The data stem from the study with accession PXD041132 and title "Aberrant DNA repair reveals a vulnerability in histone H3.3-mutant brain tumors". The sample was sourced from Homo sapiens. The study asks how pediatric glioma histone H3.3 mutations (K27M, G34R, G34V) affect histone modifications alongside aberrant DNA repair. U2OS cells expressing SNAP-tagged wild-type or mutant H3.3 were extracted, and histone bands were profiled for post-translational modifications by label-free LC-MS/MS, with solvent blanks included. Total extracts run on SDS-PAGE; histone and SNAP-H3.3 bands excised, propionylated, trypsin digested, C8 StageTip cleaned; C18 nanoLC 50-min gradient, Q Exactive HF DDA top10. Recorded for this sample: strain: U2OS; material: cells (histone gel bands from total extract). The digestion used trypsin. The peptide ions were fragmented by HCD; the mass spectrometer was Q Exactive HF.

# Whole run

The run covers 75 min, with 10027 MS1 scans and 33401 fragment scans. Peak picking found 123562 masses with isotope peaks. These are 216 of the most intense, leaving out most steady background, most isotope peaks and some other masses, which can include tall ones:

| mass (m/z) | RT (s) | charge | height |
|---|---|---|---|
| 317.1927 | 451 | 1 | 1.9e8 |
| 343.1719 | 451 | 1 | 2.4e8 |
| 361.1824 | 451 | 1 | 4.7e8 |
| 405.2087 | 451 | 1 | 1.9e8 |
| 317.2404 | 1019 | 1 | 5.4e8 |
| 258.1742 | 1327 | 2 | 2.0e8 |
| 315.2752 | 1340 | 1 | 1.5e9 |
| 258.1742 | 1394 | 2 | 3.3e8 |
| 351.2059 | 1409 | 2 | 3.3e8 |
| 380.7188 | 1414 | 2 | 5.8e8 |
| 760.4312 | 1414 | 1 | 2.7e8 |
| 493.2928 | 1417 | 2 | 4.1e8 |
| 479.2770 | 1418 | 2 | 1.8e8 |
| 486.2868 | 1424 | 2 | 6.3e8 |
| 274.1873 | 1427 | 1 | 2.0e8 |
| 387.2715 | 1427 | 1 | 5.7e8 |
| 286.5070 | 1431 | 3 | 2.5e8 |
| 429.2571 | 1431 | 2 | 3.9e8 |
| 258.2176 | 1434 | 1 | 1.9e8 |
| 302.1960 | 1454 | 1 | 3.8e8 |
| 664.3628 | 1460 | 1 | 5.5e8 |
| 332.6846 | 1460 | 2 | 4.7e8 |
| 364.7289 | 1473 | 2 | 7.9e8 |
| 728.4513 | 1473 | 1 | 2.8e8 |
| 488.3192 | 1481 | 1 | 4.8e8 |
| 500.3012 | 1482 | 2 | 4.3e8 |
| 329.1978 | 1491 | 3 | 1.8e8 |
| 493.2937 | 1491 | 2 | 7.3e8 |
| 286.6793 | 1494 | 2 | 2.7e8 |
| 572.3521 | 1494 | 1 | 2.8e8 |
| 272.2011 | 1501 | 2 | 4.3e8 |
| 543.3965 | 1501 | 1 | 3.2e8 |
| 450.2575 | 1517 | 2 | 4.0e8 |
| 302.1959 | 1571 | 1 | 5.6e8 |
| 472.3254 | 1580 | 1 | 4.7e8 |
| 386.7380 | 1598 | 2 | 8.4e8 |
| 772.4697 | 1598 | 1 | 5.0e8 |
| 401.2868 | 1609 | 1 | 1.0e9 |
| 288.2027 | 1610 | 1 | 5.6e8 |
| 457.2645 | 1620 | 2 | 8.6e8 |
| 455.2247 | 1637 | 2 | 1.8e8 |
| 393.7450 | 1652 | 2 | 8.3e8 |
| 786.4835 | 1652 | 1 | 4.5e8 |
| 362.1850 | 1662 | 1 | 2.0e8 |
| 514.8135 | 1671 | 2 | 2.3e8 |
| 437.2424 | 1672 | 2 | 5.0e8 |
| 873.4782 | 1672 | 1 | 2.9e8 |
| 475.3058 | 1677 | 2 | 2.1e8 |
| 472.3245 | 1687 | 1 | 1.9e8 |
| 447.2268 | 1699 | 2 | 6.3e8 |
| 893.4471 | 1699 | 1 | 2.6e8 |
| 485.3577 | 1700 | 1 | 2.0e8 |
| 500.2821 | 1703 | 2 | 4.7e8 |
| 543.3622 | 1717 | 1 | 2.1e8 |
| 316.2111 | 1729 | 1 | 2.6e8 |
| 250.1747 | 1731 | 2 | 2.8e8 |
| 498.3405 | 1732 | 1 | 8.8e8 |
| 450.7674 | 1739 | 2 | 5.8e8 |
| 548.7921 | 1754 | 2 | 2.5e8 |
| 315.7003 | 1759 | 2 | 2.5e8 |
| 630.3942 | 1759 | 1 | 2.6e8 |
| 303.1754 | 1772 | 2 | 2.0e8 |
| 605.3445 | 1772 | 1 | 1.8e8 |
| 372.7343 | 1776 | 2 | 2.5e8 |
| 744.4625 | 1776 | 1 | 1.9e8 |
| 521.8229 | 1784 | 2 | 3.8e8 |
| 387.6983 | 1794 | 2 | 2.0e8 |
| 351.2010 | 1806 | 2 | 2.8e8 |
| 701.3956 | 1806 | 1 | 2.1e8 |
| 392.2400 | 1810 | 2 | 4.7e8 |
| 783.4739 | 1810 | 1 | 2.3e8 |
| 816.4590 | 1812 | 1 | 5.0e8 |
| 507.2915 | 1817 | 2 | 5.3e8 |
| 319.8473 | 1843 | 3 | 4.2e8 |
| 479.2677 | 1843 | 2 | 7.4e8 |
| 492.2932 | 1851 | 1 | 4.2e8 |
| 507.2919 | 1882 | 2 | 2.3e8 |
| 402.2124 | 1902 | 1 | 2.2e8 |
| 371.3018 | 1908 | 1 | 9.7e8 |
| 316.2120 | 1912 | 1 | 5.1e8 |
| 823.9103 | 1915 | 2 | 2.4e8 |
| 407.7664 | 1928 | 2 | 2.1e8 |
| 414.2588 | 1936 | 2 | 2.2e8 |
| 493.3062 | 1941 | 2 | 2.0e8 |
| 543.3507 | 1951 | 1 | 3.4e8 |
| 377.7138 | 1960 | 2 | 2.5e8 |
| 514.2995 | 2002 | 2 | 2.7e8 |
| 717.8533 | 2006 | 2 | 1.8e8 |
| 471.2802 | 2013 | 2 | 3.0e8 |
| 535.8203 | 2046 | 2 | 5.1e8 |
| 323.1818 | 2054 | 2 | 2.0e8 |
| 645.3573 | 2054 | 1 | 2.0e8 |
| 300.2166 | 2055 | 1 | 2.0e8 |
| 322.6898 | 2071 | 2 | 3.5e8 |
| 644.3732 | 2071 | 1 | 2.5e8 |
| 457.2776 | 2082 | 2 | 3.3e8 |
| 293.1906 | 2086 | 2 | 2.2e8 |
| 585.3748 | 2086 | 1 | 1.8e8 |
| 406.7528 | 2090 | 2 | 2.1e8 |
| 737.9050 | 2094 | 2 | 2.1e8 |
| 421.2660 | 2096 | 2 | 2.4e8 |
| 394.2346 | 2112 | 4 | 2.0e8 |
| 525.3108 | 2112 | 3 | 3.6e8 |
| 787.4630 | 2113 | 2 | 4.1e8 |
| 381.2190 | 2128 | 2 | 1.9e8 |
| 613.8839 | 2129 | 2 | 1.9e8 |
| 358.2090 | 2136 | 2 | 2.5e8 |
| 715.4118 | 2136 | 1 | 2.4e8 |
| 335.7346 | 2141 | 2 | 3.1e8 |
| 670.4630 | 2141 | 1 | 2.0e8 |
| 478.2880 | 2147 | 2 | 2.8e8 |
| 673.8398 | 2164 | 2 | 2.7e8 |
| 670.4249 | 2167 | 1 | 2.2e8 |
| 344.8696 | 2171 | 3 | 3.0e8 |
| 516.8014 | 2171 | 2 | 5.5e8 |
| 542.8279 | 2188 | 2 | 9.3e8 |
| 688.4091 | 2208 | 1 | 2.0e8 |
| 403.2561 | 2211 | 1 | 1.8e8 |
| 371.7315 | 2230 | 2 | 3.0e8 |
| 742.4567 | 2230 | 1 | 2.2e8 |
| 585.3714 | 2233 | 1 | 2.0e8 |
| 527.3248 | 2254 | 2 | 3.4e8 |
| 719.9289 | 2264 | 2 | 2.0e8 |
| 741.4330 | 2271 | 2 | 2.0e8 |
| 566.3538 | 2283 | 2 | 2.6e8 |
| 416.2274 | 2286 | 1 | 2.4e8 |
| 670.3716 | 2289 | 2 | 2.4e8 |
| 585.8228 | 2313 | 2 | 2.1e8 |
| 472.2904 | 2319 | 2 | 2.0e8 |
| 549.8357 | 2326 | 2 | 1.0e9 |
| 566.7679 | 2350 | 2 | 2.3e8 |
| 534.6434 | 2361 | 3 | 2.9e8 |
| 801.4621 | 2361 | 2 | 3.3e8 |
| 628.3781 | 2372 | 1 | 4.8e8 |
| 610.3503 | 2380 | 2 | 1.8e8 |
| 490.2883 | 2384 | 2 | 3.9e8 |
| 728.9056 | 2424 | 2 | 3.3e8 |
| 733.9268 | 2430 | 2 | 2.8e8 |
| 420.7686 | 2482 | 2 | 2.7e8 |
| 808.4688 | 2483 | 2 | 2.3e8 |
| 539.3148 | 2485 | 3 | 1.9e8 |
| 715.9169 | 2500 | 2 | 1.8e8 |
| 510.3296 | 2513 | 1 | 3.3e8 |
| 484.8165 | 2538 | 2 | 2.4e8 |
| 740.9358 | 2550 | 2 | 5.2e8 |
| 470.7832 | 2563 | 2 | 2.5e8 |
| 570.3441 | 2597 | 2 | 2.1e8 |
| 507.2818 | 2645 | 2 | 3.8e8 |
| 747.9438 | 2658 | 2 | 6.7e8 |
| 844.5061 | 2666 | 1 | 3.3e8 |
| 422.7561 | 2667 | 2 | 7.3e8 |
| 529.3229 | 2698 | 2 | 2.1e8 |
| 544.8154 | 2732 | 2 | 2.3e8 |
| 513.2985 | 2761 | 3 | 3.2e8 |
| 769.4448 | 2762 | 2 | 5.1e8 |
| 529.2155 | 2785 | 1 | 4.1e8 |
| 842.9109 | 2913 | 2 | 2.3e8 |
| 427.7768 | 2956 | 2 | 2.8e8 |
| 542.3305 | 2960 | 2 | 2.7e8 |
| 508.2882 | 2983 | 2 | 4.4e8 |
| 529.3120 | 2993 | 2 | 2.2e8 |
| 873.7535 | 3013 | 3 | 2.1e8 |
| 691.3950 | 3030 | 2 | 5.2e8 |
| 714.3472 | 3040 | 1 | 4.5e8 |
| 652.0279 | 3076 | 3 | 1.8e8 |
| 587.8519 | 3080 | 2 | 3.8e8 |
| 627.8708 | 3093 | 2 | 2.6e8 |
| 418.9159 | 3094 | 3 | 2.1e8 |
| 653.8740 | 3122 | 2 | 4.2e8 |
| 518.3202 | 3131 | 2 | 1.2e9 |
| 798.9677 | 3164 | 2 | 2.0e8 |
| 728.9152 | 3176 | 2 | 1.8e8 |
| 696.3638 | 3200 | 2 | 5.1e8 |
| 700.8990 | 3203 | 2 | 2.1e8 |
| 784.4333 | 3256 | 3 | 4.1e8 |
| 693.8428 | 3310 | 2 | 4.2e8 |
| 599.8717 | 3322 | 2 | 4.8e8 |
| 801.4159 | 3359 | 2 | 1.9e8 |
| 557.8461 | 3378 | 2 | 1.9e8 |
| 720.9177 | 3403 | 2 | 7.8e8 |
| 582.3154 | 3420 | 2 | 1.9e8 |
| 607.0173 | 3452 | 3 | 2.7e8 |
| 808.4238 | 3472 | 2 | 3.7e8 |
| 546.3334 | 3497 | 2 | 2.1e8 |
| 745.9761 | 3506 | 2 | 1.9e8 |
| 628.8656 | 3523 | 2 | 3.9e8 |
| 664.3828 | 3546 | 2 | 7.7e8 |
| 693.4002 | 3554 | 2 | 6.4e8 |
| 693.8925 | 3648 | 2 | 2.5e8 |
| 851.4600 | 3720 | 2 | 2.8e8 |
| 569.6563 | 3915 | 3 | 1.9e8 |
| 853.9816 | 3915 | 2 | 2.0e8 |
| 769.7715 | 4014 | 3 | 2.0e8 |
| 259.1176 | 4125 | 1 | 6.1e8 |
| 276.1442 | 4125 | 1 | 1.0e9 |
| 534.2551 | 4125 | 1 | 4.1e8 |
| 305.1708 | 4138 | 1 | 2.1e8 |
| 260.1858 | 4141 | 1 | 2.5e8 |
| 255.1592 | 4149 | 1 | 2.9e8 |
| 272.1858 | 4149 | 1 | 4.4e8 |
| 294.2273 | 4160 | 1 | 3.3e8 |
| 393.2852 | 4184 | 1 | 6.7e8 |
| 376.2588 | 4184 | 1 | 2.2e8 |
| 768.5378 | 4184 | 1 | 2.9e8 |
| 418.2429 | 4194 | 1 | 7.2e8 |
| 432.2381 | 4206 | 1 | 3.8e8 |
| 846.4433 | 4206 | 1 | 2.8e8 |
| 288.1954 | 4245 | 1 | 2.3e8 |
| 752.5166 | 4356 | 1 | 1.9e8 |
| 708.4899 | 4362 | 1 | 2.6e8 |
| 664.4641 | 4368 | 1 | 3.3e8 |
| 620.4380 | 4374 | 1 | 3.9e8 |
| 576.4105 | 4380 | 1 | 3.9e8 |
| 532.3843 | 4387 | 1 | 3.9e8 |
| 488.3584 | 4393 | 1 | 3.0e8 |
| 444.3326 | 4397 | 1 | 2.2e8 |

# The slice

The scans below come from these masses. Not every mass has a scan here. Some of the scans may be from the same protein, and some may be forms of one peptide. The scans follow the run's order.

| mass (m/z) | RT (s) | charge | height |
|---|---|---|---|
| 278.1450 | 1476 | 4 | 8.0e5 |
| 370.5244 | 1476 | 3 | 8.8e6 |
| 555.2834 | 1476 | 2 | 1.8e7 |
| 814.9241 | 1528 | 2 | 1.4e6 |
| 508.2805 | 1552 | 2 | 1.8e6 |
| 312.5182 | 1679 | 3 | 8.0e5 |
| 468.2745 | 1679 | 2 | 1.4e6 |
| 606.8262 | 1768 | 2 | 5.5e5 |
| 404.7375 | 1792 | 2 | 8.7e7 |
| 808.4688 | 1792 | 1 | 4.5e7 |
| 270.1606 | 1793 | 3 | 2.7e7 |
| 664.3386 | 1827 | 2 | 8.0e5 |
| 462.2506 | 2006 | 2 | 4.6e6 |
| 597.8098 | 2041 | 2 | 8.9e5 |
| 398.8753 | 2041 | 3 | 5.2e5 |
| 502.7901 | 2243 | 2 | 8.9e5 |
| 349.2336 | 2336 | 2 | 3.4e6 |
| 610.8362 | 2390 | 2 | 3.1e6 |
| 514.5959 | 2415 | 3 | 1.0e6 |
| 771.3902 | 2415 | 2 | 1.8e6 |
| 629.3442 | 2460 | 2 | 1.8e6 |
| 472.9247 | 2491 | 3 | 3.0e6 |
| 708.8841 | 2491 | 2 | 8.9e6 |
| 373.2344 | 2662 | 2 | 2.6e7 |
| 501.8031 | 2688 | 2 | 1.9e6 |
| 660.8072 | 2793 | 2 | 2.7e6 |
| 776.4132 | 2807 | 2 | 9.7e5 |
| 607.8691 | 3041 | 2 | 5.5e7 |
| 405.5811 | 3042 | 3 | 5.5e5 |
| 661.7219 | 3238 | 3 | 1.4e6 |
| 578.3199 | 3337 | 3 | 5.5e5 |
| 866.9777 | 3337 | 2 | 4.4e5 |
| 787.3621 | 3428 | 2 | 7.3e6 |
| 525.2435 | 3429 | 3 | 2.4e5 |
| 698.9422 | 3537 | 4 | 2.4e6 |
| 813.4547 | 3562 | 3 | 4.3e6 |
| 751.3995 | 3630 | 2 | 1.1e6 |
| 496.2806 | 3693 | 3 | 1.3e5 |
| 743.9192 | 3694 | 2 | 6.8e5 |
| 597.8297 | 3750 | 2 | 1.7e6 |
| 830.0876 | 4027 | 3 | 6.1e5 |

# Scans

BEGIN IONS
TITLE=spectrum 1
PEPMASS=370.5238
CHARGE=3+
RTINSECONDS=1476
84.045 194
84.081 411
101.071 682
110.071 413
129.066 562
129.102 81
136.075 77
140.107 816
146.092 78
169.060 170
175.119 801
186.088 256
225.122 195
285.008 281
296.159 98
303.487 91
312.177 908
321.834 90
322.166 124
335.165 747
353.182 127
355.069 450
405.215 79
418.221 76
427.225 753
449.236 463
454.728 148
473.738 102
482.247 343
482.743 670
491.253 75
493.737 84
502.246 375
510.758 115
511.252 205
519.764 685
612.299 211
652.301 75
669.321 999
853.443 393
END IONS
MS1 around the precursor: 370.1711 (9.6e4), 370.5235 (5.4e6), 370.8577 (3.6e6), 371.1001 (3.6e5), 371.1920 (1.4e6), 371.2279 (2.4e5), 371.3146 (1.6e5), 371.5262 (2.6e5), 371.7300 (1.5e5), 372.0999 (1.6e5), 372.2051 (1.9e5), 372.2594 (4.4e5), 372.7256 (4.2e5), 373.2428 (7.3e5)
What it could be:
* AGQK(prop)GYHHR (prob. 90%)
Assignments:
immonium Q-NH3: 84.045
a(2): 101.071
immonium H: 110.071
b(2): 129.066
immonium Y: 136.075
y(1): 175.119
internal-GQ: 186.088
y(3)++: 225.122
y(2): 312.177
b(6)-H2O++: 322.166
y(5)++: 335.165
internal-K(prop)GY: 405.215
y(6)++: 427.225
y(3): 449.236
y(7)-NH3++: 482.743
y(7)++: 491.253
y(8)-NH3++: 511.252
y(8)++: 519.764
y(4): 612.299
y(5)-NH3: 652.301
y(5): 669.321
y(6): 853.443

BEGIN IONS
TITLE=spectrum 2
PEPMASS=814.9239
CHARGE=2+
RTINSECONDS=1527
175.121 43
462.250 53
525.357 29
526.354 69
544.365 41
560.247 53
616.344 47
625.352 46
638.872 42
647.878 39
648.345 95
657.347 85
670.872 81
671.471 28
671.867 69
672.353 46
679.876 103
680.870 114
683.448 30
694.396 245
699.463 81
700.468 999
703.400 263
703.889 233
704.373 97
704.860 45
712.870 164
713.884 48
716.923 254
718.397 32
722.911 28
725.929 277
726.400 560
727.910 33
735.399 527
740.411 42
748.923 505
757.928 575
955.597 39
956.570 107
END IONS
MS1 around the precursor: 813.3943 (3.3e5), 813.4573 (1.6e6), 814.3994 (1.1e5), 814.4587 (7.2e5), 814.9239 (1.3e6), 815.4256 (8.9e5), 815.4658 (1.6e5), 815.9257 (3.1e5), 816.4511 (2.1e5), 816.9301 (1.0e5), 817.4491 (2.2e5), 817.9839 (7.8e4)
What it could be: no confident match

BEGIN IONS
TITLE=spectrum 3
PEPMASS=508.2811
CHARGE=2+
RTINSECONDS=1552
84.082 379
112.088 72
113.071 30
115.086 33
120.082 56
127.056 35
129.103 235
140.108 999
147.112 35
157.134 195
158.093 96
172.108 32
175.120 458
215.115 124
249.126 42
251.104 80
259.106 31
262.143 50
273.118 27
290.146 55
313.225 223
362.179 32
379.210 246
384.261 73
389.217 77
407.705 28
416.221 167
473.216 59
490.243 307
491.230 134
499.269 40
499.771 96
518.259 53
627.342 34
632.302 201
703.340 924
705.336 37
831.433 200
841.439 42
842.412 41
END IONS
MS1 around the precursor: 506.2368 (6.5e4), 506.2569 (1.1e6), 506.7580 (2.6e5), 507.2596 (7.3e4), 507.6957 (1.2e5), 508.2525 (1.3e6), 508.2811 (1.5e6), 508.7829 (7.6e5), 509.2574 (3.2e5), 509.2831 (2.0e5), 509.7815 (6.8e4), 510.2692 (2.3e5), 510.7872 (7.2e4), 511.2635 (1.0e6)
What it could be: unknown

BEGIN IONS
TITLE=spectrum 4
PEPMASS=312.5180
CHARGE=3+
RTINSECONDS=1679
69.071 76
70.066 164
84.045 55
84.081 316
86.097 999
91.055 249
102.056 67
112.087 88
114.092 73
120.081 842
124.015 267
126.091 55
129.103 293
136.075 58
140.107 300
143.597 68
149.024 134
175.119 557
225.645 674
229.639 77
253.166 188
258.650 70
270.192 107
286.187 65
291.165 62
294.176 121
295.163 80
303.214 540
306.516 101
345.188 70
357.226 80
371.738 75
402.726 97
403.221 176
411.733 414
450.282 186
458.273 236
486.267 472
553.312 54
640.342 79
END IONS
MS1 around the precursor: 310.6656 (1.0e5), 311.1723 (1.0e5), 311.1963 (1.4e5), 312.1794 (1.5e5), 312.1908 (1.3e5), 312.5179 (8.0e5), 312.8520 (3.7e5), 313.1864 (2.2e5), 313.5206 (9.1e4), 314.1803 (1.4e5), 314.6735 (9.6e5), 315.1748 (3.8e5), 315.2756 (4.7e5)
What it could be:
* IRSEFKR (prob. 99%)
Assignments:
immonium E-H2O: 84.045
immonium K-NH3: 84.081
immonium L/I: 86.097
immonium E: 102.056
immonium R-NH3: 112.087
immonium F: 120.081
y(2)-NH3++: 143.597
y(1): 175.119
y(3)++: 225.645
b(2)-NH3: 253.166
b(2): 270.192
y(2)-NH3: 286.187
y(2): 303.214
precursor-H2O+++: 306.516
b(3): 357.226
y(6)-H2O++: 402.726
y(6)-NH3++: 403.221
y(6)++: 411.733
y(3): 450.282
a(4): 458.273
b(4): 486.267

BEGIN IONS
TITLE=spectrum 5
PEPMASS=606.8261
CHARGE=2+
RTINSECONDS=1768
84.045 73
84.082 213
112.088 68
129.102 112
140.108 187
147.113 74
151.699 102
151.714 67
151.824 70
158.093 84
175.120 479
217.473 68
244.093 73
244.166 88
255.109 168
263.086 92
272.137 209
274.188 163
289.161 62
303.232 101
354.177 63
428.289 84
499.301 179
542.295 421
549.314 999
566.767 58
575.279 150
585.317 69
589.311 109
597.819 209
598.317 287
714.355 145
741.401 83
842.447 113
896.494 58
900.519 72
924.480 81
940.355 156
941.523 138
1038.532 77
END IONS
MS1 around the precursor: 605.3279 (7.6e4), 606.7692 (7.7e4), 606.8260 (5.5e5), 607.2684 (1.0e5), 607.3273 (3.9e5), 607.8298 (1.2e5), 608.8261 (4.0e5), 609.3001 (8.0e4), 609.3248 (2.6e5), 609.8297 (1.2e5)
What it could be:
* DRVTNQPIGGR (prob. 98%)
Assignments:
immonium Q-NH3: 84.045
immonium R-NH3: 112.088
y(1)-NH3: 158.093
y(1): 175.120
b(2)-NH3: 255.109
b(2): 272.137
y(3): 289.161
b(3)-NH3: 354.177
y(5): 499.301
y(10)++: 549.314
precursor-H2O++: 597.819
precursor-NH3++: 598.317
b(6): 714.355
y(7): 741.401
y(8): 842.447
a(8): 896.494
b(8): 924.480
y(9): 941.523
b(10): 1038.532

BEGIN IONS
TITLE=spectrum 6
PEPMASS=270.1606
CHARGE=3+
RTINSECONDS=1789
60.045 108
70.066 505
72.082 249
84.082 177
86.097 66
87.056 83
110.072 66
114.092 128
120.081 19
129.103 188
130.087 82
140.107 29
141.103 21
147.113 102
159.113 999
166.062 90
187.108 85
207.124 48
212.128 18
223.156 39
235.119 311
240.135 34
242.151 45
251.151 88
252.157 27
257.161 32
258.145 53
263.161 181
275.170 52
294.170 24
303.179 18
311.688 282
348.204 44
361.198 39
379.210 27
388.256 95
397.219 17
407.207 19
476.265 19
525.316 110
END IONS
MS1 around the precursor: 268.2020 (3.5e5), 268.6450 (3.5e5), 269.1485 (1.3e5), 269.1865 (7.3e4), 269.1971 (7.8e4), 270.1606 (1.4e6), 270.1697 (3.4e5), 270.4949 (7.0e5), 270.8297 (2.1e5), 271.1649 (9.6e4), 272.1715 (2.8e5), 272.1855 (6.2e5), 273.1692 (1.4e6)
What it could be:
* SVPHLQK (prob. 99%)
Assignments:
a(1): 60.045
immonium P: 70.066
immonium V: 72.082
immonium K-NH3: 84.082
immonium L/I: 86.097
immonium H: 110.072
y(1)-H2O: 129.103
y(1)-NH3: 130.087
y(1): 147.113
a(2): 159.113
b(2): 187.108
internal-PH-CO: 207.124
internal-HL-CO: 223.156
internal-PH: 235.119
internal-LQ: 242.151
internal-HL: 251.151
y(2)-H2O: 257.161
y(2)-NH3: 258.145
y(4)++: 263.161
y(2): 275.170
y(5)++: 311.688
internal-PHL: 348.204
internal-HLQ: 379.210
y(3): 388.256
internal-PHLQ: 476.265
y(4): 525.316

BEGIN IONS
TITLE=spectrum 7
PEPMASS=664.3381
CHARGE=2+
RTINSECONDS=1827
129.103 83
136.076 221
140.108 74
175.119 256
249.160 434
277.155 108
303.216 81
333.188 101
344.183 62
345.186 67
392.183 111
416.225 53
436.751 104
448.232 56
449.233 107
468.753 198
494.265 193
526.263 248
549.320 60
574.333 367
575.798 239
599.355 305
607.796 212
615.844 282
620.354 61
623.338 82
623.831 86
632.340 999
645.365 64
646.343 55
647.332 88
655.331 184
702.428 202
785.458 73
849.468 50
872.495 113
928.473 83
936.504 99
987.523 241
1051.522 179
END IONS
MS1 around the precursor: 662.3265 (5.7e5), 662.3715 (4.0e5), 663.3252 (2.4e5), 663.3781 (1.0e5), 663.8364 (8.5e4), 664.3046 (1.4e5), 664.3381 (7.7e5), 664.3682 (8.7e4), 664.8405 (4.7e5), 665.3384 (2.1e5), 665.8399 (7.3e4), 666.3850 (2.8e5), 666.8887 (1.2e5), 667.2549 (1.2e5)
What it could be:
* LYDSM(ox)KGK(prop)GTR (prob. 85%)
Assignments:
immonium Y: 136.076
y(1): 175.119
a(2): 249.160
b(2): 277.155
y(3): 333.188
b(3): 392.183
y(8)-CH4SO++: 436.751
y(8)++: 468.753
y(9)-CH4SO++: 494.265
y(9)++: 526.263
y(5): 574.333
y(10)-CH4SO++: 575.798
y(10)++: 607.796
precursor-CH4SO++: 632.340
precursor-H2O++: 655.331
y(6): 702.428
y(7): 849.468
y(8)-CH4SO: 872.495
y(8): 936.504
y(9)-CH4SO: 987.523
y(9): 1051.522

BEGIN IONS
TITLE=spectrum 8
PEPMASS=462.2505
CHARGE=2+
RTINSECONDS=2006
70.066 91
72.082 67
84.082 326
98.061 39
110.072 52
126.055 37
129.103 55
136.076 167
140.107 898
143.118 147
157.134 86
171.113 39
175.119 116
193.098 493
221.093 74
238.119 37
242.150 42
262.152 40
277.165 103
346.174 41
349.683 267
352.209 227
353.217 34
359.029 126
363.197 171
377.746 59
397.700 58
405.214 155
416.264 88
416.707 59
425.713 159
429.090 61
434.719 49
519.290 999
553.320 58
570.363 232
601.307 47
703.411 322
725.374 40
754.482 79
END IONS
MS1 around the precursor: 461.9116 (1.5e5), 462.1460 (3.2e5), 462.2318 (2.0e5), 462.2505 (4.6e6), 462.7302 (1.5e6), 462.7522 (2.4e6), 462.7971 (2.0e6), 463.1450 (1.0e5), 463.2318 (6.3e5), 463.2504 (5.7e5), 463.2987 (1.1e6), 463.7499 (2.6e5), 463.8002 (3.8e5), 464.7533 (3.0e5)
What it could be:
* GYK(prop)GVTSR (prob. 90%)
Assignments:
immonium V: 72.082
immonium Y: 136.076
y(1): 175.119
a(2): 193.098
b(2): 221.093
internal-K(prop)G: 242.150
y(2): 262.152
y(3)-NH3: 346.174
y(6)++: 352.209
y(3): 363.197
b(3): 405.214
y(5): 519.290
y(6): 703.411

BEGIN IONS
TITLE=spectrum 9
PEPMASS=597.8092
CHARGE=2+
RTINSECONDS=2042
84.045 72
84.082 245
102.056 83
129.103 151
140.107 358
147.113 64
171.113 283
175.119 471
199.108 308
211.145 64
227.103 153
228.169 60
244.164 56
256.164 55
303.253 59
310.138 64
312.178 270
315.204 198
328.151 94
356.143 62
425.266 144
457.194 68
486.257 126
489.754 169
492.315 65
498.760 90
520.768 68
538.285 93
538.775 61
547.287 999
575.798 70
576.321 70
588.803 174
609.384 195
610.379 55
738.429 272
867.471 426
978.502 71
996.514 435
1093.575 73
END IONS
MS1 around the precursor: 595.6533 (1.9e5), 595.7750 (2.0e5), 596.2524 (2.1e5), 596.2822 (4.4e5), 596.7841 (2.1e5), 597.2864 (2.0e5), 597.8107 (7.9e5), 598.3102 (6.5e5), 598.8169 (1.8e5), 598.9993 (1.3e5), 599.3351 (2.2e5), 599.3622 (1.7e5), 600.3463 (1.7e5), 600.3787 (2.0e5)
What it could be:
* TPEEEK(prop)LHR (prob. 90%)
Assignments:
immonium E-H2O: 84.045
immonium E: 102.056
a(2): 171.113
y(1): 175.119
b(2): 199.108
internal-PE: 227.103
b(3)-H2O: 310.138
y(2): 312.178
b(3): 328.151
internal-PEE: 356.143
y(3): 425.266
b(4): 457.194
y(7)-H2O++: 489.754
y(7)++: 498.760
y(8)-H2O++: 538.285
y(8)-NH3++: 538.775
y(8)++: 547.287
precursor-H2O++: 588.803
y(4): 609.384
y(5): 738.429
y(6): 867.471
y(7)-H2O: 978.502
y(7): 996.514
y(8): 1093.575

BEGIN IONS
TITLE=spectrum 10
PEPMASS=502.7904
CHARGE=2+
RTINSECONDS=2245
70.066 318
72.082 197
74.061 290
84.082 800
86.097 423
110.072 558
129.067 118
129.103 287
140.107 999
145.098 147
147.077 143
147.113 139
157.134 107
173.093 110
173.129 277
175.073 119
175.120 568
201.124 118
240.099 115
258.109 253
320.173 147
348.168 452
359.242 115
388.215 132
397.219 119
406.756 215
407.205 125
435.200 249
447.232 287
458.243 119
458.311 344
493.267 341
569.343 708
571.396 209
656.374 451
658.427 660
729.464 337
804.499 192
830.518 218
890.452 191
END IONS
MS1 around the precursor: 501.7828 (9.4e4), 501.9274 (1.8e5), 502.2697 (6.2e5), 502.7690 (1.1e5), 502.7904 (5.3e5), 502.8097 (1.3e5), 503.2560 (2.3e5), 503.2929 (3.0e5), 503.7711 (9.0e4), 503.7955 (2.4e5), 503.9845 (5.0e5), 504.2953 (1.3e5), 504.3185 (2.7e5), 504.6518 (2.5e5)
What it could be:
* SSTASLVK(prop)R (prob. 90%)
Assignments:
immonium V: 72.082
immonium T: 74.061
immonium L/I: 86.097
a(2): 147.077
b(2): 175.073
y(1): 175.120
b(3)-H2O: 258.109
y(2): 359.242
y(7)-H2O++: 406.756
y(3): 458.311
y(4): 571.396
y(5): 658.427
y(6): 729.464
y(7): 830.518

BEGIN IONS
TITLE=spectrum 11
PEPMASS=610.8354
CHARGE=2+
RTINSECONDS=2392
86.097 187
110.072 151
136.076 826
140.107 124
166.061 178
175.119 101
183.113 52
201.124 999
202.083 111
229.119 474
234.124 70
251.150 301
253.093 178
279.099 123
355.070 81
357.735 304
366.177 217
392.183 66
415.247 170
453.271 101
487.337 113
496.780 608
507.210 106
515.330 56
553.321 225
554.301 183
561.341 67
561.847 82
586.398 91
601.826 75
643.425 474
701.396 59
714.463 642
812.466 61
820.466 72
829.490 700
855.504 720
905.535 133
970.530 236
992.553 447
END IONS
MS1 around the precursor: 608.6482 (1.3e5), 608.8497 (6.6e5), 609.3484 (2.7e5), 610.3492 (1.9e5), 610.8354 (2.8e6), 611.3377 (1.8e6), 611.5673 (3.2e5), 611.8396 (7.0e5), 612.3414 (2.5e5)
What it could be:
* DLYDAGVK(prop)RK (prob. 75%)
* DLYDAGVKRK(prop) (prob. 10%)
The doubt is over which residue is modified.
Assignments (first sequence):
immonium L/I: 86.097
immonium Y: 136.076
a(2): 201.124
b(2): 229.119
internal-YD: 279.099
y(6)++: 357.735
b(3): 392.183
y(7)++: 415.247
y(3): 487.337
y(8)++: 496.780
b(4): 507.210
y(9)++: 553.321
precursor-H2O++: 601.826
y(5): 643.425
y(6): 714.463
y(7)-NH3: 812.466
y(7): 829.490
y(8): 992.553

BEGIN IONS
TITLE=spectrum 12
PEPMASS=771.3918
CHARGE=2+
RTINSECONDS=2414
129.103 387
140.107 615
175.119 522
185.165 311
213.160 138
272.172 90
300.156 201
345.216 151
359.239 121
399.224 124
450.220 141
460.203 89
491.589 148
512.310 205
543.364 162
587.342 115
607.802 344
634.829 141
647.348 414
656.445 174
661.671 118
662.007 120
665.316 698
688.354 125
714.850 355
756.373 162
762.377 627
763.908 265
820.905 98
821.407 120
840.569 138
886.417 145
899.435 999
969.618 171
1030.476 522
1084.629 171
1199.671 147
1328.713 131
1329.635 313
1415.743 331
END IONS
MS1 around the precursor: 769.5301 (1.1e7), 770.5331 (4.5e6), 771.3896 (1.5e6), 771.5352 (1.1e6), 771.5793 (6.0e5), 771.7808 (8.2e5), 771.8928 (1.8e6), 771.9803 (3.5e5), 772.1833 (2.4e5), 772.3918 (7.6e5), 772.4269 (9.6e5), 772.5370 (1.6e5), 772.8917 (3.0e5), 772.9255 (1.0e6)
What it could be:
* IVDK(prop)MHDSNTGIR (prob. 90%)
Assignments:
y(1): 175.119
a(2): 185.165
b(2): 213.160
internal-DK(prop): 300.156
internal-VDK(prop): 399.224
y(8)++: 450.220
b(4): 512.310
y(10)++: 607.802
y(6): 647.348
y(11)++: 665.316
y(12)++: 714.850
y(7): 762.377
y(8): 899.435
y(9): 1030.476
y(11): 1329.635

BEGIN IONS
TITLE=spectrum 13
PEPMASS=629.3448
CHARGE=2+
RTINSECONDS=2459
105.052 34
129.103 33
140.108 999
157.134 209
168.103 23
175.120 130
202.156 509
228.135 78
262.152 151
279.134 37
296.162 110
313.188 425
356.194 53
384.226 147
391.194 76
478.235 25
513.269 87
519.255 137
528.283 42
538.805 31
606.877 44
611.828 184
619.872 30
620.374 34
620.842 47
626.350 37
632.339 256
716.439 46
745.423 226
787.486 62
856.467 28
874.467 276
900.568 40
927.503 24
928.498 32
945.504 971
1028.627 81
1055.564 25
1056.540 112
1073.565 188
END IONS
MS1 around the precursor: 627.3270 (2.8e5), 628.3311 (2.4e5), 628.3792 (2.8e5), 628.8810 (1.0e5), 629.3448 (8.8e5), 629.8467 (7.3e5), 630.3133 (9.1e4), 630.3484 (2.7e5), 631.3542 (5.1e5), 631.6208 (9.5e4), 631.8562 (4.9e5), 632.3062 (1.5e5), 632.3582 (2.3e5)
What it could be:
* K(prop)QAEILQESR (prob. 90%)
Assignments:
a(1): 157.134
y(1): 175.120
y(2): 262.152
b(2)-NH3: 296.162
b(2): 313.188
b(3): 384.226
y(3): 391.194
b(4): 513.269
y(4): 519.255
y(9)-H2O++: 528.283
b(5): 626.350
y(5): 632.339
y(6): 745.423
y(7): 874.467
y(8): 945.504
y(9)-NH3: 1056.540
y(9): 1073.565

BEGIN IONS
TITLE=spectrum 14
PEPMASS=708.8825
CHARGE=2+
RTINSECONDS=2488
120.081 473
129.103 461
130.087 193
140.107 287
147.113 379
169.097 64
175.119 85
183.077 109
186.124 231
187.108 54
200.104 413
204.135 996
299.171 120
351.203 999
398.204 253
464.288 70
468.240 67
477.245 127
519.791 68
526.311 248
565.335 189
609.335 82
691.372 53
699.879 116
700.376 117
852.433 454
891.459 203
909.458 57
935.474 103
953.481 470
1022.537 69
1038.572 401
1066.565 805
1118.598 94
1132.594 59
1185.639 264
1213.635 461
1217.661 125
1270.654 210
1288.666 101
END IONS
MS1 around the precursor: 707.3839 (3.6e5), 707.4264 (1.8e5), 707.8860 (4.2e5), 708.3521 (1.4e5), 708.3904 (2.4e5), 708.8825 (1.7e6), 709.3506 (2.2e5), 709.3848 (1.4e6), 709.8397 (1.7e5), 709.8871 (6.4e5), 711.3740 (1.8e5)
What it could be:
* AQVARPGGDTIFGK (prob. 99%)
Assignments:
immonium F: 120.081
y(1)-H2O: 129.103
y(1)-NH3: 130.087
y(1): 147.113
b(2)-NH3: 183.077
y(2)-H2O: 186.124
y(2)-NH3: 187.108
b(2): 200.104
y(2): 204.135
b(3): 299.171
y(3): 351.203
y(4): 464.288
b(10)-H2O++: 468.240
b(10)++: 477.245
b(5): 526.311
y(5): 565.335
y(12)++: 609.335
precursor-H2O++: 699.879
precursor-NH3++: 700.376
b(9): 852.433
y(9): 891.459
b(10)-H2O: 935.474
b(10): 953.481
a(11): 1038.572
b(11): 1066.565
y(11): 1118.598
a(12): 1185.639
b(12): 1213.635
y(12): 1217.661
b(13): 1270.654

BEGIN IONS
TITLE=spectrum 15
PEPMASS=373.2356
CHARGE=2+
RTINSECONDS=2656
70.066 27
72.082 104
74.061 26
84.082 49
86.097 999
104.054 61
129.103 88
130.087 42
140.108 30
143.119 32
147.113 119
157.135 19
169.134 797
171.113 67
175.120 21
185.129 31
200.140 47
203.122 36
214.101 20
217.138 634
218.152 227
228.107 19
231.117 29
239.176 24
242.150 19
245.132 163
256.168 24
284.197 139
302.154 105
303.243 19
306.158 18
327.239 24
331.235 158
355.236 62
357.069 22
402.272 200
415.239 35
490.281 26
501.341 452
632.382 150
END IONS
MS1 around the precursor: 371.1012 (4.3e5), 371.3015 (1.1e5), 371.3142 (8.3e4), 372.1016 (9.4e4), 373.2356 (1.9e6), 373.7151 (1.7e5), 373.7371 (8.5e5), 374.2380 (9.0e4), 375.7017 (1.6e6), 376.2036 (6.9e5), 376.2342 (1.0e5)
What it could be:
* LMVALAK (prob. 99%)
Assignments:
immonium V: 72.082
immonium K-NH3: 84.082
immonium L/I: 86.097
immonium M: 104.054
y(1)-H2O: 129.103
y(1)-NH3: 130.087
internal-VA-CO: 143.119
y(1): 147.113
internal-AL-CO: 157.135
internal-VA: 171.113
internal-AL: 185.129
y(2)-H2O: 200.140
internal-MV-CO: 203.122
a(2): 217.138
y(2): 218.152
internal-MV: 231.117
b(2): 245.132
internal-ALA: 256.168
internal-VAL: 284.197
internal-MVA: 302.154
y(3): 331.235
internal-VALA: 355.236
y(4): 402.272
b(4): 415.239
y(5): 501.341
y(6): 632.382

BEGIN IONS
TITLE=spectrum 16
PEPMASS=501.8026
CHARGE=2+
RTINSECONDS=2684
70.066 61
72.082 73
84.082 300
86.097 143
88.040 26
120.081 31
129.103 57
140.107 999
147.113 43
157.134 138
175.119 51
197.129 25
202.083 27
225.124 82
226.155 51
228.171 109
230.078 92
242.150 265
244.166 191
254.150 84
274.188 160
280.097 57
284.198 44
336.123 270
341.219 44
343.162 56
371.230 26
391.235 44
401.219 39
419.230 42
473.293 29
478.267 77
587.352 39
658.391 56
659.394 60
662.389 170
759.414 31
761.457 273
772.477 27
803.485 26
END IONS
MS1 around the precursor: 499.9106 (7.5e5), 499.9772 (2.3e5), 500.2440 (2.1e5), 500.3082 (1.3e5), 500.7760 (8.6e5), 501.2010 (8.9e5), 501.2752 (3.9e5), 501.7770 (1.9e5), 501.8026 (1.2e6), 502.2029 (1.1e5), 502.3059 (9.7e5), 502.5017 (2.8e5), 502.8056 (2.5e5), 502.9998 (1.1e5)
What it could be:
* GK(prop)VK(prop)SFPK (prob. 90%)
Assignments:
immonium P: 70.066
immonium V: 72.082
immonium K-NH3: 84.082
immonium F: 120.081
y(1)-H2O: 129.103
y(1): 147.113
b(2)-NH3: 225.124
y(2)-H2O: 226.155
b(2): 242.150
y(2): 244.166
b(3): 341.219
internal-VK(prop)S: 371.230
y(3): 391.235
internal-K(prop)SF-H2O: 401.219
internal-K(prop)SF: 419.230
y(7)++: 473.293
y(4): 478.267
y(5): 662.389
y(6): 761.457

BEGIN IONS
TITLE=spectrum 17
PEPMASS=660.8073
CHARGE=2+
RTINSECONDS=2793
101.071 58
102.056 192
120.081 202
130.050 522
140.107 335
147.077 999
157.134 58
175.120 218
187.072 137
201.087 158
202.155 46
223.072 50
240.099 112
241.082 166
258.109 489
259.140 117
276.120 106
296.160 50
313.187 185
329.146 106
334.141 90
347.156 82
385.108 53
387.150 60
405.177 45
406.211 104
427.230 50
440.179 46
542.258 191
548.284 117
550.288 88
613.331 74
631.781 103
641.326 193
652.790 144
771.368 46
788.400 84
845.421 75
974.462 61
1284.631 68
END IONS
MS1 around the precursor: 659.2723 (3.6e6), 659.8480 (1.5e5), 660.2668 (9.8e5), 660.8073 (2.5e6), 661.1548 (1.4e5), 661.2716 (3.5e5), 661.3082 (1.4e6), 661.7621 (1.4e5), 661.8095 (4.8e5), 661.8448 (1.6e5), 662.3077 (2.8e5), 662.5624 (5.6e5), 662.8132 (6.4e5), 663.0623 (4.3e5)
What it could be:
* K(prop)QNDVFGEAEQ (prob. 55%)
* (prop)-KQNDVFGEAEQ (prob. 35%)
The doubt is over which residue is modified.
Assignments (first sequence):
immonium Q: 101.071
immonium E: 102.056
immonium F: 120.081
y(1)-NH3: 130.050
y(1): 147.077
a(1): 157.134
internal-GE: 187.072
internal-EA: 201.087
y(2)-H2O: 258.109
y(2): 276.120
b(2)-NH3: 296.160
b(2): 313.187
y(3)-H2O: 329.146
internal-FGE: 334.141
y(3): 347.156
internal-GEAE: 387.150
internal-FGEA: 405.177
b(3): 427.230
b(4): 542.258
a(5): 613.331
b(5): 641.326
b(6)-NH3: 771.368
b(6): 788.400
b(7): 845.421
b(8): 974.462

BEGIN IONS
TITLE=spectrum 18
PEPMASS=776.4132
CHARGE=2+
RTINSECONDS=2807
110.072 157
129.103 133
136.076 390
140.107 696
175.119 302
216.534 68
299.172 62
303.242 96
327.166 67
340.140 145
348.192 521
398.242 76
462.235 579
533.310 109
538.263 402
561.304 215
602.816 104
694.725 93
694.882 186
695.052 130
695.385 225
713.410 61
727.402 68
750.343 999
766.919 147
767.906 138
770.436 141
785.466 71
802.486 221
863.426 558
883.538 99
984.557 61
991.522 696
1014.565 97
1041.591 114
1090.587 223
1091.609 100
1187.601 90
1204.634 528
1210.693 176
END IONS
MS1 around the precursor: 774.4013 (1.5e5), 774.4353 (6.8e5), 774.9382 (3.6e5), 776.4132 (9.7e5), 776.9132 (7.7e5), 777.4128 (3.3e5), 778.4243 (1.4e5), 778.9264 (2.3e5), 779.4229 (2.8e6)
What it could be:
* YK(prop)NVKLPDAYER (prob. 90%)
Assignments:
immonium Y: 136.076
y(1): 175.119
internal-K(prop)N: 299.172
b(2): 348.192
internal-K(prop)NV: 398.242
b(3): 462.235
a(4): 533.310
y(4): 538.263
b(4): 561.304
y(10)++: 602.816
y(11)++: 694.882
y(11)++ M+1: 695.385
y(6): 750.343
precursor-NH3++: 767.906
b(6): 802.486
y(7): 863.426
y(8): 991.522
b(8): 1014.565
y(9): 1090.587
y(10)-NH3: 1187.601
y(10): 1204.634

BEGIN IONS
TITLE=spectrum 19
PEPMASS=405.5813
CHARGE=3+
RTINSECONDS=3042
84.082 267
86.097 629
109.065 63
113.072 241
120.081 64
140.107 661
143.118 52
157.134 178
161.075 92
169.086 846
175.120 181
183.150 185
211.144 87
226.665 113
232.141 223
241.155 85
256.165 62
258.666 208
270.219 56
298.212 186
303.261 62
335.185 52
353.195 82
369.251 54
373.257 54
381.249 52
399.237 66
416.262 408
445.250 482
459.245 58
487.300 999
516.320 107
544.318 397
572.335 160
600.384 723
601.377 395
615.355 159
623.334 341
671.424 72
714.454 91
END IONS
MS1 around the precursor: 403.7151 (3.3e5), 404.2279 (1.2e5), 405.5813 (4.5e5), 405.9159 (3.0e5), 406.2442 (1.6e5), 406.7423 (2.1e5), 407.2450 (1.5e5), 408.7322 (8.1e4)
What it could be:
* K(prop)LM(ox)VALAK(prop)GR (prob. 85%)
Assignments:
immonium L/I: 86.097
a(1): 157.134
y(1): 175.120
y(2): 232.141
internal-AK(prop): 256.165
a(2): 270.219
b(2): 298.212
internal-LAK(prop): 369.251
b(3)-CH4SO: 381.249
y(3)-NH3: 399.237
y(3): 416.262
b(3): 445.250
y(4): 487.300
a(4): 516.320
b(4): 544.318
y(5): 600.384
b(5): 615.355
y(6): 671.424

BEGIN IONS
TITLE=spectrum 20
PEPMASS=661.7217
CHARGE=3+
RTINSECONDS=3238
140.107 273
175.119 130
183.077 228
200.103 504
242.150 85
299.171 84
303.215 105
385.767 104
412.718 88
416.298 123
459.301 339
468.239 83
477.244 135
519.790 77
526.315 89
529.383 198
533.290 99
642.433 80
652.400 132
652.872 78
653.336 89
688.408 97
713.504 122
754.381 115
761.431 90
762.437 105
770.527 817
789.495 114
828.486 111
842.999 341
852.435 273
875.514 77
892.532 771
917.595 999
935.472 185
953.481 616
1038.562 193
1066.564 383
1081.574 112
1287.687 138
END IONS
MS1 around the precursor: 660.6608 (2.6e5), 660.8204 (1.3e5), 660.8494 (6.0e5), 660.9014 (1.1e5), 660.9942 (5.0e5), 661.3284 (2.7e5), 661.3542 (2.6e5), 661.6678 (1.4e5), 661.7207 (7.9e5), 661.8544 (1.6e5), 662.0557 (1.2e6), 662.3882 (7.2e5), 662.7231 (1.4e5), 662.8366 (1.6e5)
Relative to scan 14, this peptide measures about 566.39 Da heavier. Recurring here: that scan's b(2), b(3), b(5), b(9), b(10), b(10)++ and b(11). Moved by the same mass, divided by the ion's charge: scan 14's y(1) to 713.504 (y(5) here), y(2) to 770.527 (y(6) here), y(3) to 917.595 (y(7) here), y(12)++ to 892.532 (y(16)++ here).
What it could be:
* AQVARPGGDTIFGK(prop)IIRK (prob. 90%)
Assignments:
b(2)-NH3: 183.077
b(2): 200.103
internal-GK(prop): 242.150
b(3): 299.171
y(2): 303.215
y(6)++: 385.767
y(3): 416.298
y(7)++: 459.301
b(10)-H2O++: 468.239
b(10)++: 477.244
b(5): 526.315
y(4): 529.383
y(5): 713.504
y(6): 770.527
y(15)++: 842.999
b(9): 852.435
y(16)++: 892.532
y(7): 917.595
b(10)-H2O: 935.472
b(10): 953.481
b(11): 1066.564

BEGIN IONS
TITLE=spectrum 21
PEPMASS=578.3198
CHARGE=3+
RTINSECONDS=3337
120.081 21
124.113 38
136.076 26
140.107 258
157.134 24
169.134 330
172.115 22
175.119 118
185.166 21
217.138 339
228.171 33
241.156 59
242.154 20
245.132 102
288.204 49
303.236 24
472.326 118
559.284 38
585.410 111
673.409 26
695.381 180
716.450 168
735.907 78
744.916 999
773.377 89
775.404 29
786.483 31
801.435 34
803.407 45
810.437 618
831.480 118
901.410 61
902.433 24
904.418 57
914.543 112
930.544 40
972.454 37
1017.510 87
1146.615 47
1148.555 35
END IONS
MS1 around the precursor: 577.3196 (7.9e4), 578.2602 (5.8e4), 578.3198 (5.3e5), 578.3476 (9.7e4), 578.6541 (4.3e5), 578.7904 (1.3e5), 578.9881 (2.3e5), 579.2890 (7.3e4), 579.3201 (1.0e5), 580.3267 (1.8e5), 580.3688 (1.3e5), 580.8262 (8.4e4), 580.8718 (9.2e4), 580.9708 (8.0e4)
What it could be:
* IMVSRSEVDMLK(prop)IR (prob. 90%)
Assignments:
y(1): 175.119
a(2): 217.138
b(2): 245.132
y(2): 288.204
y(3): 472.326
y(4): 585.410
y(11)++: 695.381
y(5): 716.450
y(12)-H2O++: 735.907
y(12)++: 744.916
y(13)-H2O++: 801.435
b(7): 803.407
y(13)++: 810.437
y(6): 831.480
y(7): 930.544
b(9): 1017.510
y(9): 1146.615
b(10): 1148.555

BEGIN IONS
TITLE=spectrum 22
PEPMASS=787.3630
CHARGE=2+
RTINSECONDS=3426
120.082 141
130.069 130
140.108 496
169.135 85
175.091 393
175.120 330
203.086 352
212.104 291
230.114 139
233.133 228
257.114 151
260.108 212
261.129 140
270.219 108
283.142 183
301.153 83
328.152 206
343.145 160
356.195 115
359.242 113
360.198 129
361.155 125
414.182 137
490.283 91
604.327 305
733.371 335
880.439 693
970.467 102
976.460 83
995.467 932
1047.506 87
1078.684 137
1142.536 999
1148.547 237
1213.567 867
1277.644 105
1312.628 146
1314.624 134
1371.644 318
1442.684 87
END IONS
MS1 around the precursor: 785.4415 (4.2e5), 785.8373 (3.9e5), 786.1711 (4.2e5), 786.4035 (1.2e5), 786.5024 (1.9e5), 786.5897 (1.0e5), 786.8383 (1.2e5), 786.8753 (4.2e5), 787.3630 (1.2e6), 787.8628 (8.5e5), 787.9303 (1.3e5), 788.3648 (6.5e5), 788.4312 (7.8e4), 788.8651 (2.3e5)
What it could be:
* MAGTAFDFENMK(prop)R (prob. 90%)
Assignments:
immonium F: 120.082
a(2): 175.091
y(1): 175.120
b(2): 203.086
internal-AGT-H2O: 212.104
internal-AGT: 230.114
b(3): 260.108
internal-AGTA: 301.153
b(4)-H2O: 343.145
y(2): 359.242
b(4): 361.155
b(5)-H2O: 414.182
y(3): 490.283
y(4): 604.327
y(5): 733.371
y(6): 880.439
y(7): 995.467
y(8): 1142.536
y(9): 1213.567
y(10): 1314.624
y(11): 1371.644
y(12): 1442.684

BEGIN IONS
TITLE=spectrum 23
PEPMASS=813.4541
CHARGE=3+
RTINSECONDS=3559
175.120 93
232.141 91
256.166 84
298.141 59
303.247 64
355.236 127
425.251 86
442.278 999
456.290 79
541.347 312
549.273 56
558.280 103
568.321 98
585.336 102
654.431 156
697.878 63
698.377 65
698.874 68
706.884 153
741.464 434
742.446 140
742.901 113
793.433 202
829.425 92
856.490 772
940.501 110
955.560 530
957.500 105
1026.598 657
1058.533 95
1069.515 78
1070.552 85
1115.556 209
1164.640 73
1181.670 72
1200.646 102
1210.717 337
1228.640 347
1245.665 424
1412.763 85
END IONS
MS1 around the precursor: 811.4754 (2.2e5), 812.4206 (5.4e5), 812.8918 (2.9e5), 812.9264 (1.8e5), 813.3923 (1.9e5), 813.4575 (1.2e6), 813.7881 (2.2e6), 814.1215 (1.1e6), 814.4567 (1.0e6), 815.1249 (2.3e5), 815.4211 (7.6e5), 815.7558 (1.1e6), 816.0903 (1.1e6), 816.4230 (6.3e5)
What it could be:
* ISVREPM(ox)QTGIK(prop)AVDSLVPIGR (prob. 90%)
Assignments:
y(1): 175.120
y(2): 232.141
internal-K(prop)A: 256.166
internal-GIK(prop): 355.236
y(4)-NH3: 425.251
y(4): 442.278
b(4): 456.290
y(5): 541.347
b(10)-H2O++: 549.273
b(10)++: 558.280
b(5): 585.336
y(6): 654.431
b(12)-H2O++: 697.878
b(12)-NH3++: 698.377
b(12)-NH3++ M+1: 698.874
b(12)++: 706.884
y(7): 741.464
b(7): 829.425
y(8): 856.490
b(17)-H2O++: 940.501
y(9): 955.560
y(10): 1026.598
b(9): 1058.533
b(10): 1115.556
b(11)-CH4SO: 1164.640
a(11): 1200.646
y(11): 1210.717
b(11): 1228.640
b(12): 1412.763

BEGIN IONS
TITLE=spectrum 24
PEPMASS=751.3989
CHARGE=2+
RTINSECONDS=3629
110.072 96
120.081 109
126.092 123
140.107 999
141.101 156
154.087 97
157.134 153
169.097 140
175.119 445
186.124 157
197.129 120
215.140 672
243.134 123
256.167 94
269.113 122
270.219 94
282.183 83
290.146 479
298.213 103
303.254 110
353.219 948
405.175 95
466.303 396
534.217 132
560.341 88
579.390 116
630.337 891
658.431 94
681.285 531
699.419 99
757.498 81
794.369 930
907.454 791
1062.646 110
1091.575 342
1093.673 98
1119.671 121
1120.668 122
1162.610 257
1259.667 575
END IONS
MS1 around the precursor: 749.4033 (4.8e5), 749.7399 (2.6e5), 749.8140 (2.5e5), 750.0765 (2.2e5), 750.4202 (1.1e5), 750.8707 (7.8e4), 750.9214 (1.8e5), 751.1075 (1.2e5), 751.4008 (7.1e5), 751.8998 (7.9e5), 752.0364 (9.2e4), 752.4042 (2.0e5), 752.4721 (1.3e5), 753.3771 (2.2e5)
What it could be:
* EIPAK(prop)IIFEDDR (prob. 90%)
Assignments:
immonium F: 120.081
internal-PA-CO: 141.101
internal-PA: 169.097
y(1): 175.119
a(2): 215.140
b(2): 243.134
internal-AK(prop): 256.167
internal-K(prop)I-CO: 270.219
internal-IPA: 282.183
y(2): 290.146
internal-K(prop)I: 298.213
internal-PAK(prop): 353.219
y(3): 405.175
internal-IPAK(prop): 466.303
y(4): 534.217
internal-PAK(prop)II: 579.390
y(10)++: 630.337
y(5): 681.285
y(6): 794.369
y(7): 907.454
y(8): 1091.575
y(9): 1162.610
y(10): 1259.667

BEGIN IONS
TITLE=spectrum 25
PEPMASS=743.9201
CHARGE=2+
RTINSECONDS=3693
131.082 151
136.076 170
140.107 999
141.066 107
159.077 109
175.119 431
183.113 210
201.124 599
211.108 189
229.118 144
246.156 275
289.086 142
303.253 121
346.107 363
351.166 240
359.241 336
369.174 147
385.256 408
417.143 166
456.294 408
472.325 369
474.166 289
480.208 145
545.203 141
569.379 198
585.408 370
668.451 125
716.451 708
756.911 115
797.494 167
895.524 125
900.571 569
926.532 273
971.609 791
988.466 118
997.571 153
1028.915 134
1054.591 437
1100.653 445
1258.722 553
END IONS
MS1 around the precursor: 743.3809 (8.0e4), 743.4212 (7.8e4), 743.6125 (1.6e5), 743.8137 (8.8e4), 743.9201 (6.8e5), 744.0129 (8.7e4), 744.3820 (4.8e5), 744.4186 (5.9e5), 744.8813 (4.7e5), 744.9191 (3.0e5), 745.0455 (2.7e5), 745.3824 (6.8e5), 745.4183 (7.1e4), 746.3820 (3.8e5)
What it could be:
* EVGTEAK(prop)MLLLAR (prob. 90%)
Assignments:
internal-GT-CO: 131.082
internal-GT-H2O: 141.066
internal-GT: 159.077
y(1): 175.119
a(2): 201.124
b(2)-H2O: 211.108
b(2): 229.118
y(2): 246.156
y(3): 359.241
b(4)-H2O: 369.174
y(4): 472.325
y(5): 585.408
y(6): 716.451
y(7): 900.571
y(8): 971.609
y(9): 1100.653
y(11): 1258.722

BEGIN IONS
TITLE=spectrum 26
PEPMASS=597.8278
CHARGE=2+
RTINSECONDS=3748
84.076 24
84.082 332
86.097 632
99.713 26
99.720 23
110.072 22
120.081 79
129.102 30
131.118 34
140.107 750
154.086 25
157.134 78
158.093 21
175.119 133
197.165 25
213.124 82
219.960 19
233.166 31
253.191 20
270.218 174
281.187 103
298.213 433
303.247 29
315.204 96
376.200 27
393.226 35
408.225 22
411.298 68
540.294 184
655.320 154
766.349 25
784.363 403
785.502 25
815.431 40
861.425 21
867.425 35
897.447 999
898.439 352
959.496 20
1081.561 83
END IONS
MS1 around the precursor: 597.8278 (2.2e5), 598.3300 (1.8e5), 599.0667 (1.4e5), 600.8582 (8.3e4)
What it could be:
* LK(prop)LEDFFAR (prob. 90%)
Assignments:
immonium L/I: 86.097
immonium F: 120.081
y(1)-NH3: 158.093
y(1): 175.119
a(2): 270.218
b(2)-NH3: 281.187
b(2): 298.213
y(3)-NH3: 376.200
y(3): 393.226
b(3): 411.298
y(4): 540.294
y(5): 655.320
y(6)-H2O: 766.349
y(6): 784.363
y(7): 897.447
y(8): 1081.561

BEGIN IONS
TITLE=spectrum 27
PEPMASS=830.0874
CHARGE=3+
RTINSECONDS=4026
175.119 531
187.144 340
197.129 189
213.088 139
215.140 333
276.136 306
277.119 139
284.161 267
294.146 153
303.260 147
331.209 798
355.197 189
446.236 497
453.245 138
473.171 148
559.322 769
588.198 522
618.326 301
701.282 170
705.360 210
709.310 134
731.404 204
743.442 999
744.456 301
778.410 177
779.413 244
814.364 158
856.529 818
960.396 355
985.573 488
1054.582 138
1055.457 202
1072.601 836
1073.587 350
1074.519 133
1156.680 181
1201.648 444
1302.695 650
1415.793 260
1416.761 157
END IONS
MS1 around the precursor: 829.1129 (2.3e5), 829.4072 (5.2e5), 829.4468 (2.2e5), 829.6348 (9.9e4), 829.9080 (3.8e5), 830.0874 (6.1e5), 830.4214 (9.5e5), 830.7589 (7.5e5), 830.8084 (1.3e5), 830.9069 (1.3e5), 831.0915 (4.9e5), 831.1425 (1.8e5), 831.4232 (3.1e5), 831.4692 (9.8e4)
What it could be:
* ITSAPDMEDILTESEIK(prop)LDGVR (prob. 90%)
Assignments:
y(1): 175.119
a(2): 187.144
b(2)-H2O: 197.129
internal-PD: 213.088
b(2): 215.140
b(3)-H2O: 284.161
y(3): 331.209
b(4)-H2O: 355.197
y(4): 446.236
internal-PDME: 473.171
y(5): 559.322
internal-PDMED: 588.198
internal-PDMEDI: 701.282
y(6): 743.442
y(7): 856.529
b(9): 960.396
y(8): 985.573
y(9)-H2O: 1054.582
y(9): 1072.601
y(10): 1201.648
y(11): 1302.695
y(12): 1415.793

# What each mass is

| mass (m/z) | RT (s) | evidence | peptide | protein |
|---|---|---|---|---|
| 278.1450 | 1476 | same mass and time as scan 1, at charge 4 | AGQK(prop)GYHHR | RPL3 (or a close relative) |
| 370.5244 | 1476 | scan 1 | AGQK(prop)GYHHR | RPL3 (or a close relative) |
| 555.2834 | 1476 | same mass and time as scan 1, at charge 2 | AGQK(prop)GYHHR | RPL3 (or a close relative) |
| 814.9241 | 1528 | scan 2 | no label | - |
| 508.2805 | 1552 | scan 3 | no label | - |
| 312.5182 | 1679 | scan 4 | IRSEFKR | ANXA2 (or a close relative) |
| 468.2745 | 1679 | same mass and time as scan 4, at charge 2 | IRSEFKR | ANXA2 (or a close relative) |
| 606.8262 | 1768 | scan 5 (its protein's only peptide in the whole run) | DRVTNQPIGGR | POLR1B (rests on one peptide) |
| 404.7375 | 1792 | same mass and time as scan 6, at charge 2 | SVPHLQK | ANXA2 (or a close relative) |
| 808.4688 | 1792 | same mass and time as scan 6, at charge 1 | SVPHLQK | ANXA2 (or a close relative) |
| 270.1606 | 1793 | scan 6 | SVPHLQK | ANXA2 (or a close relative) |
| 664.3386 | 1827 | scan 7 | LYDSM(ox)KGK(prop)GTR | ANXA2 (or a close relative) |
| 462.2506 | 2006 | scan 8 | GYK(prop)GVTSR | RPL3 |
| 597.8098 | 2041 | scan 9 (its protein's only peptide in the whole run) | TPEEEK(prop)LHR | LMAN2L (rests on one peptide) |
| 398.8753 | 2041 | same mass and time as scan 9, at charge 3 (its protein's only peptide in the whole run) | TPEEEK(prop)LHR | LMAN2L (rests on one peptide) |
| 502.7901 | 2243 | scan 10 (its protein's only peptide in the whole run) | SSTASLVK(prop)R | WDR46 (rests on one peptide) |
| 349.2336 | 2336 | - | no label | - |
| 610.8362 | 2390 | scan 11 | DLYDAGVK(prop)RK (site uncertain) | ANXA2 (or a close relative) |
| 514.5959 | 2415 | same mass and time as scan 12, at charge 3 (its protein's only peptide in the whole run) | IVDK(prop)MHDSNTGIR | PLEK2 (rests on one peptide) |
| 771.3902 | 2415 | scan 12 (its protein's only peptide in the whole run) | IVDK(prop)MHDSNTGIR | PLEK2 (rests on one peptide) |
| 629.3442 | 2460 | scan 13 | K(prop)QAEILQESR | TBCA |
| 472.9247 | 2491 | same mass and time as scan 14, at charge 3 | AQVARPGGDTIFGK | HINT1 |
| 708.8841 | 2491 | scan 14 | AQVARPGGDTIFGK | HINT1 |
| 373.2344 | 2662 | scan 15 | LMVALAK | ANXA2 (or a close relative) |
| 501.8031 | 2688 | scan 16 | GK(prop)VK(prop)SFPK | RPL3 |
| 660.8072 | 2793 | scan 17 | K(prop)QNDVFGEAEQ (site uncertain) | GDI1 |
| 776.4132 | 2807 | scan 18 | YK(prop)NVKLPDAYER | G6PD |
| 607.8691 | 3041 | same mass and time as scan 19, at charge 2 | K(prop)LM(ox)VALAK(prop)GR | ANXA2 (or a close relative) |
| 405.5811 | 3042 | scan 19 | K(prop)LM(ox)VALAK(prop)GR | ANXA2 (or a close relative) |
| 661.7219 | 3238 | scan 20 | AQVARPGGDTIFGK(prop)IIRK | HINT1 |
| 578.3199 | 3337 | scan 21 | IMVSRSEVDMLK(prop)IR | ANXA2 (or a close relative) |
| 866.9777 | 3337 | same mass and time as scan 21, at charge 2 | IMVSRSEVDMLK(prop)IR | ANXA2 (or a close relative) |
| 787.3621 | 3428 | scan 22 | MAGTAFDFENMK(prop)R | GDI1 |
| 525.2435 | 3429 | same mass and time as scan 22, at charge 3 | MAGTAFDFENMK(prop)R | GDI1 |
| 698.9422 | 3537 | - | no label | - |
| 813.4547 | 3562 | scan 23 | ISVREPM(ox)QTGIK(prop)AVDSLVPIGR | ATP5F1A |
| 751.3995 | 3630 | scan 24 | EIPAK(prop)IIFEDDR | HINT1 |
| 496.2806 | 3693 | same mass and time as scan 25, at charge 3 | EVGTEAK(prop)MLLLAR | PAAF1 |
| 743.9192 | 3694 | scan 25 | EVGTEAK(prop)MLLLAR | PAAF1 |
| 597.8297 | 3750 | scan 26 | LK(prop)LEDFFAR | G6PD |
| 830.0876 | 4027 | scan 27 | ITSAPDMEDILTESEIK(prop)LDGVR | TSNAX |

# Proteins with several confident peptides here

- Scans 1, 8 and 16: 3 peptides of Large ribosomal subunit protein uL3 (RPL3, P39023). These scans cover residues 27-34, 227-234 and 269-277 of its 403 residues. 1 of the peptides could also come from a close relative.
- Scans 4, 6, 7, 11, 15, 19 and 21: 7 peptides of Annexin A2 (ANXA2, P07355). These scans cover residues 169-178, 197-206, 221-227, 274-284 and 291-309 of its 339 residues. Each could also come from a close relative.
- Scans 14, 20 and 24: 3 peptides of Adenosine 5'-monophosphoramidase HINT1 (HINT1, P49773). These scans cover residues 8-37 of its 126 residues.
- Scans 17 and 22: 2 peptides of Rab GDP dissociation inhibitor alpha (GDI1, P31150). These scans cover residues 424-447 of its 447 residues.
- Scans 18 and 26: 2 peptides of Glucose-6-phosphate 1-dehydrogenase (G6PD, P11413). These scans cover residues 96-104 and 428-439 of its 515 residues.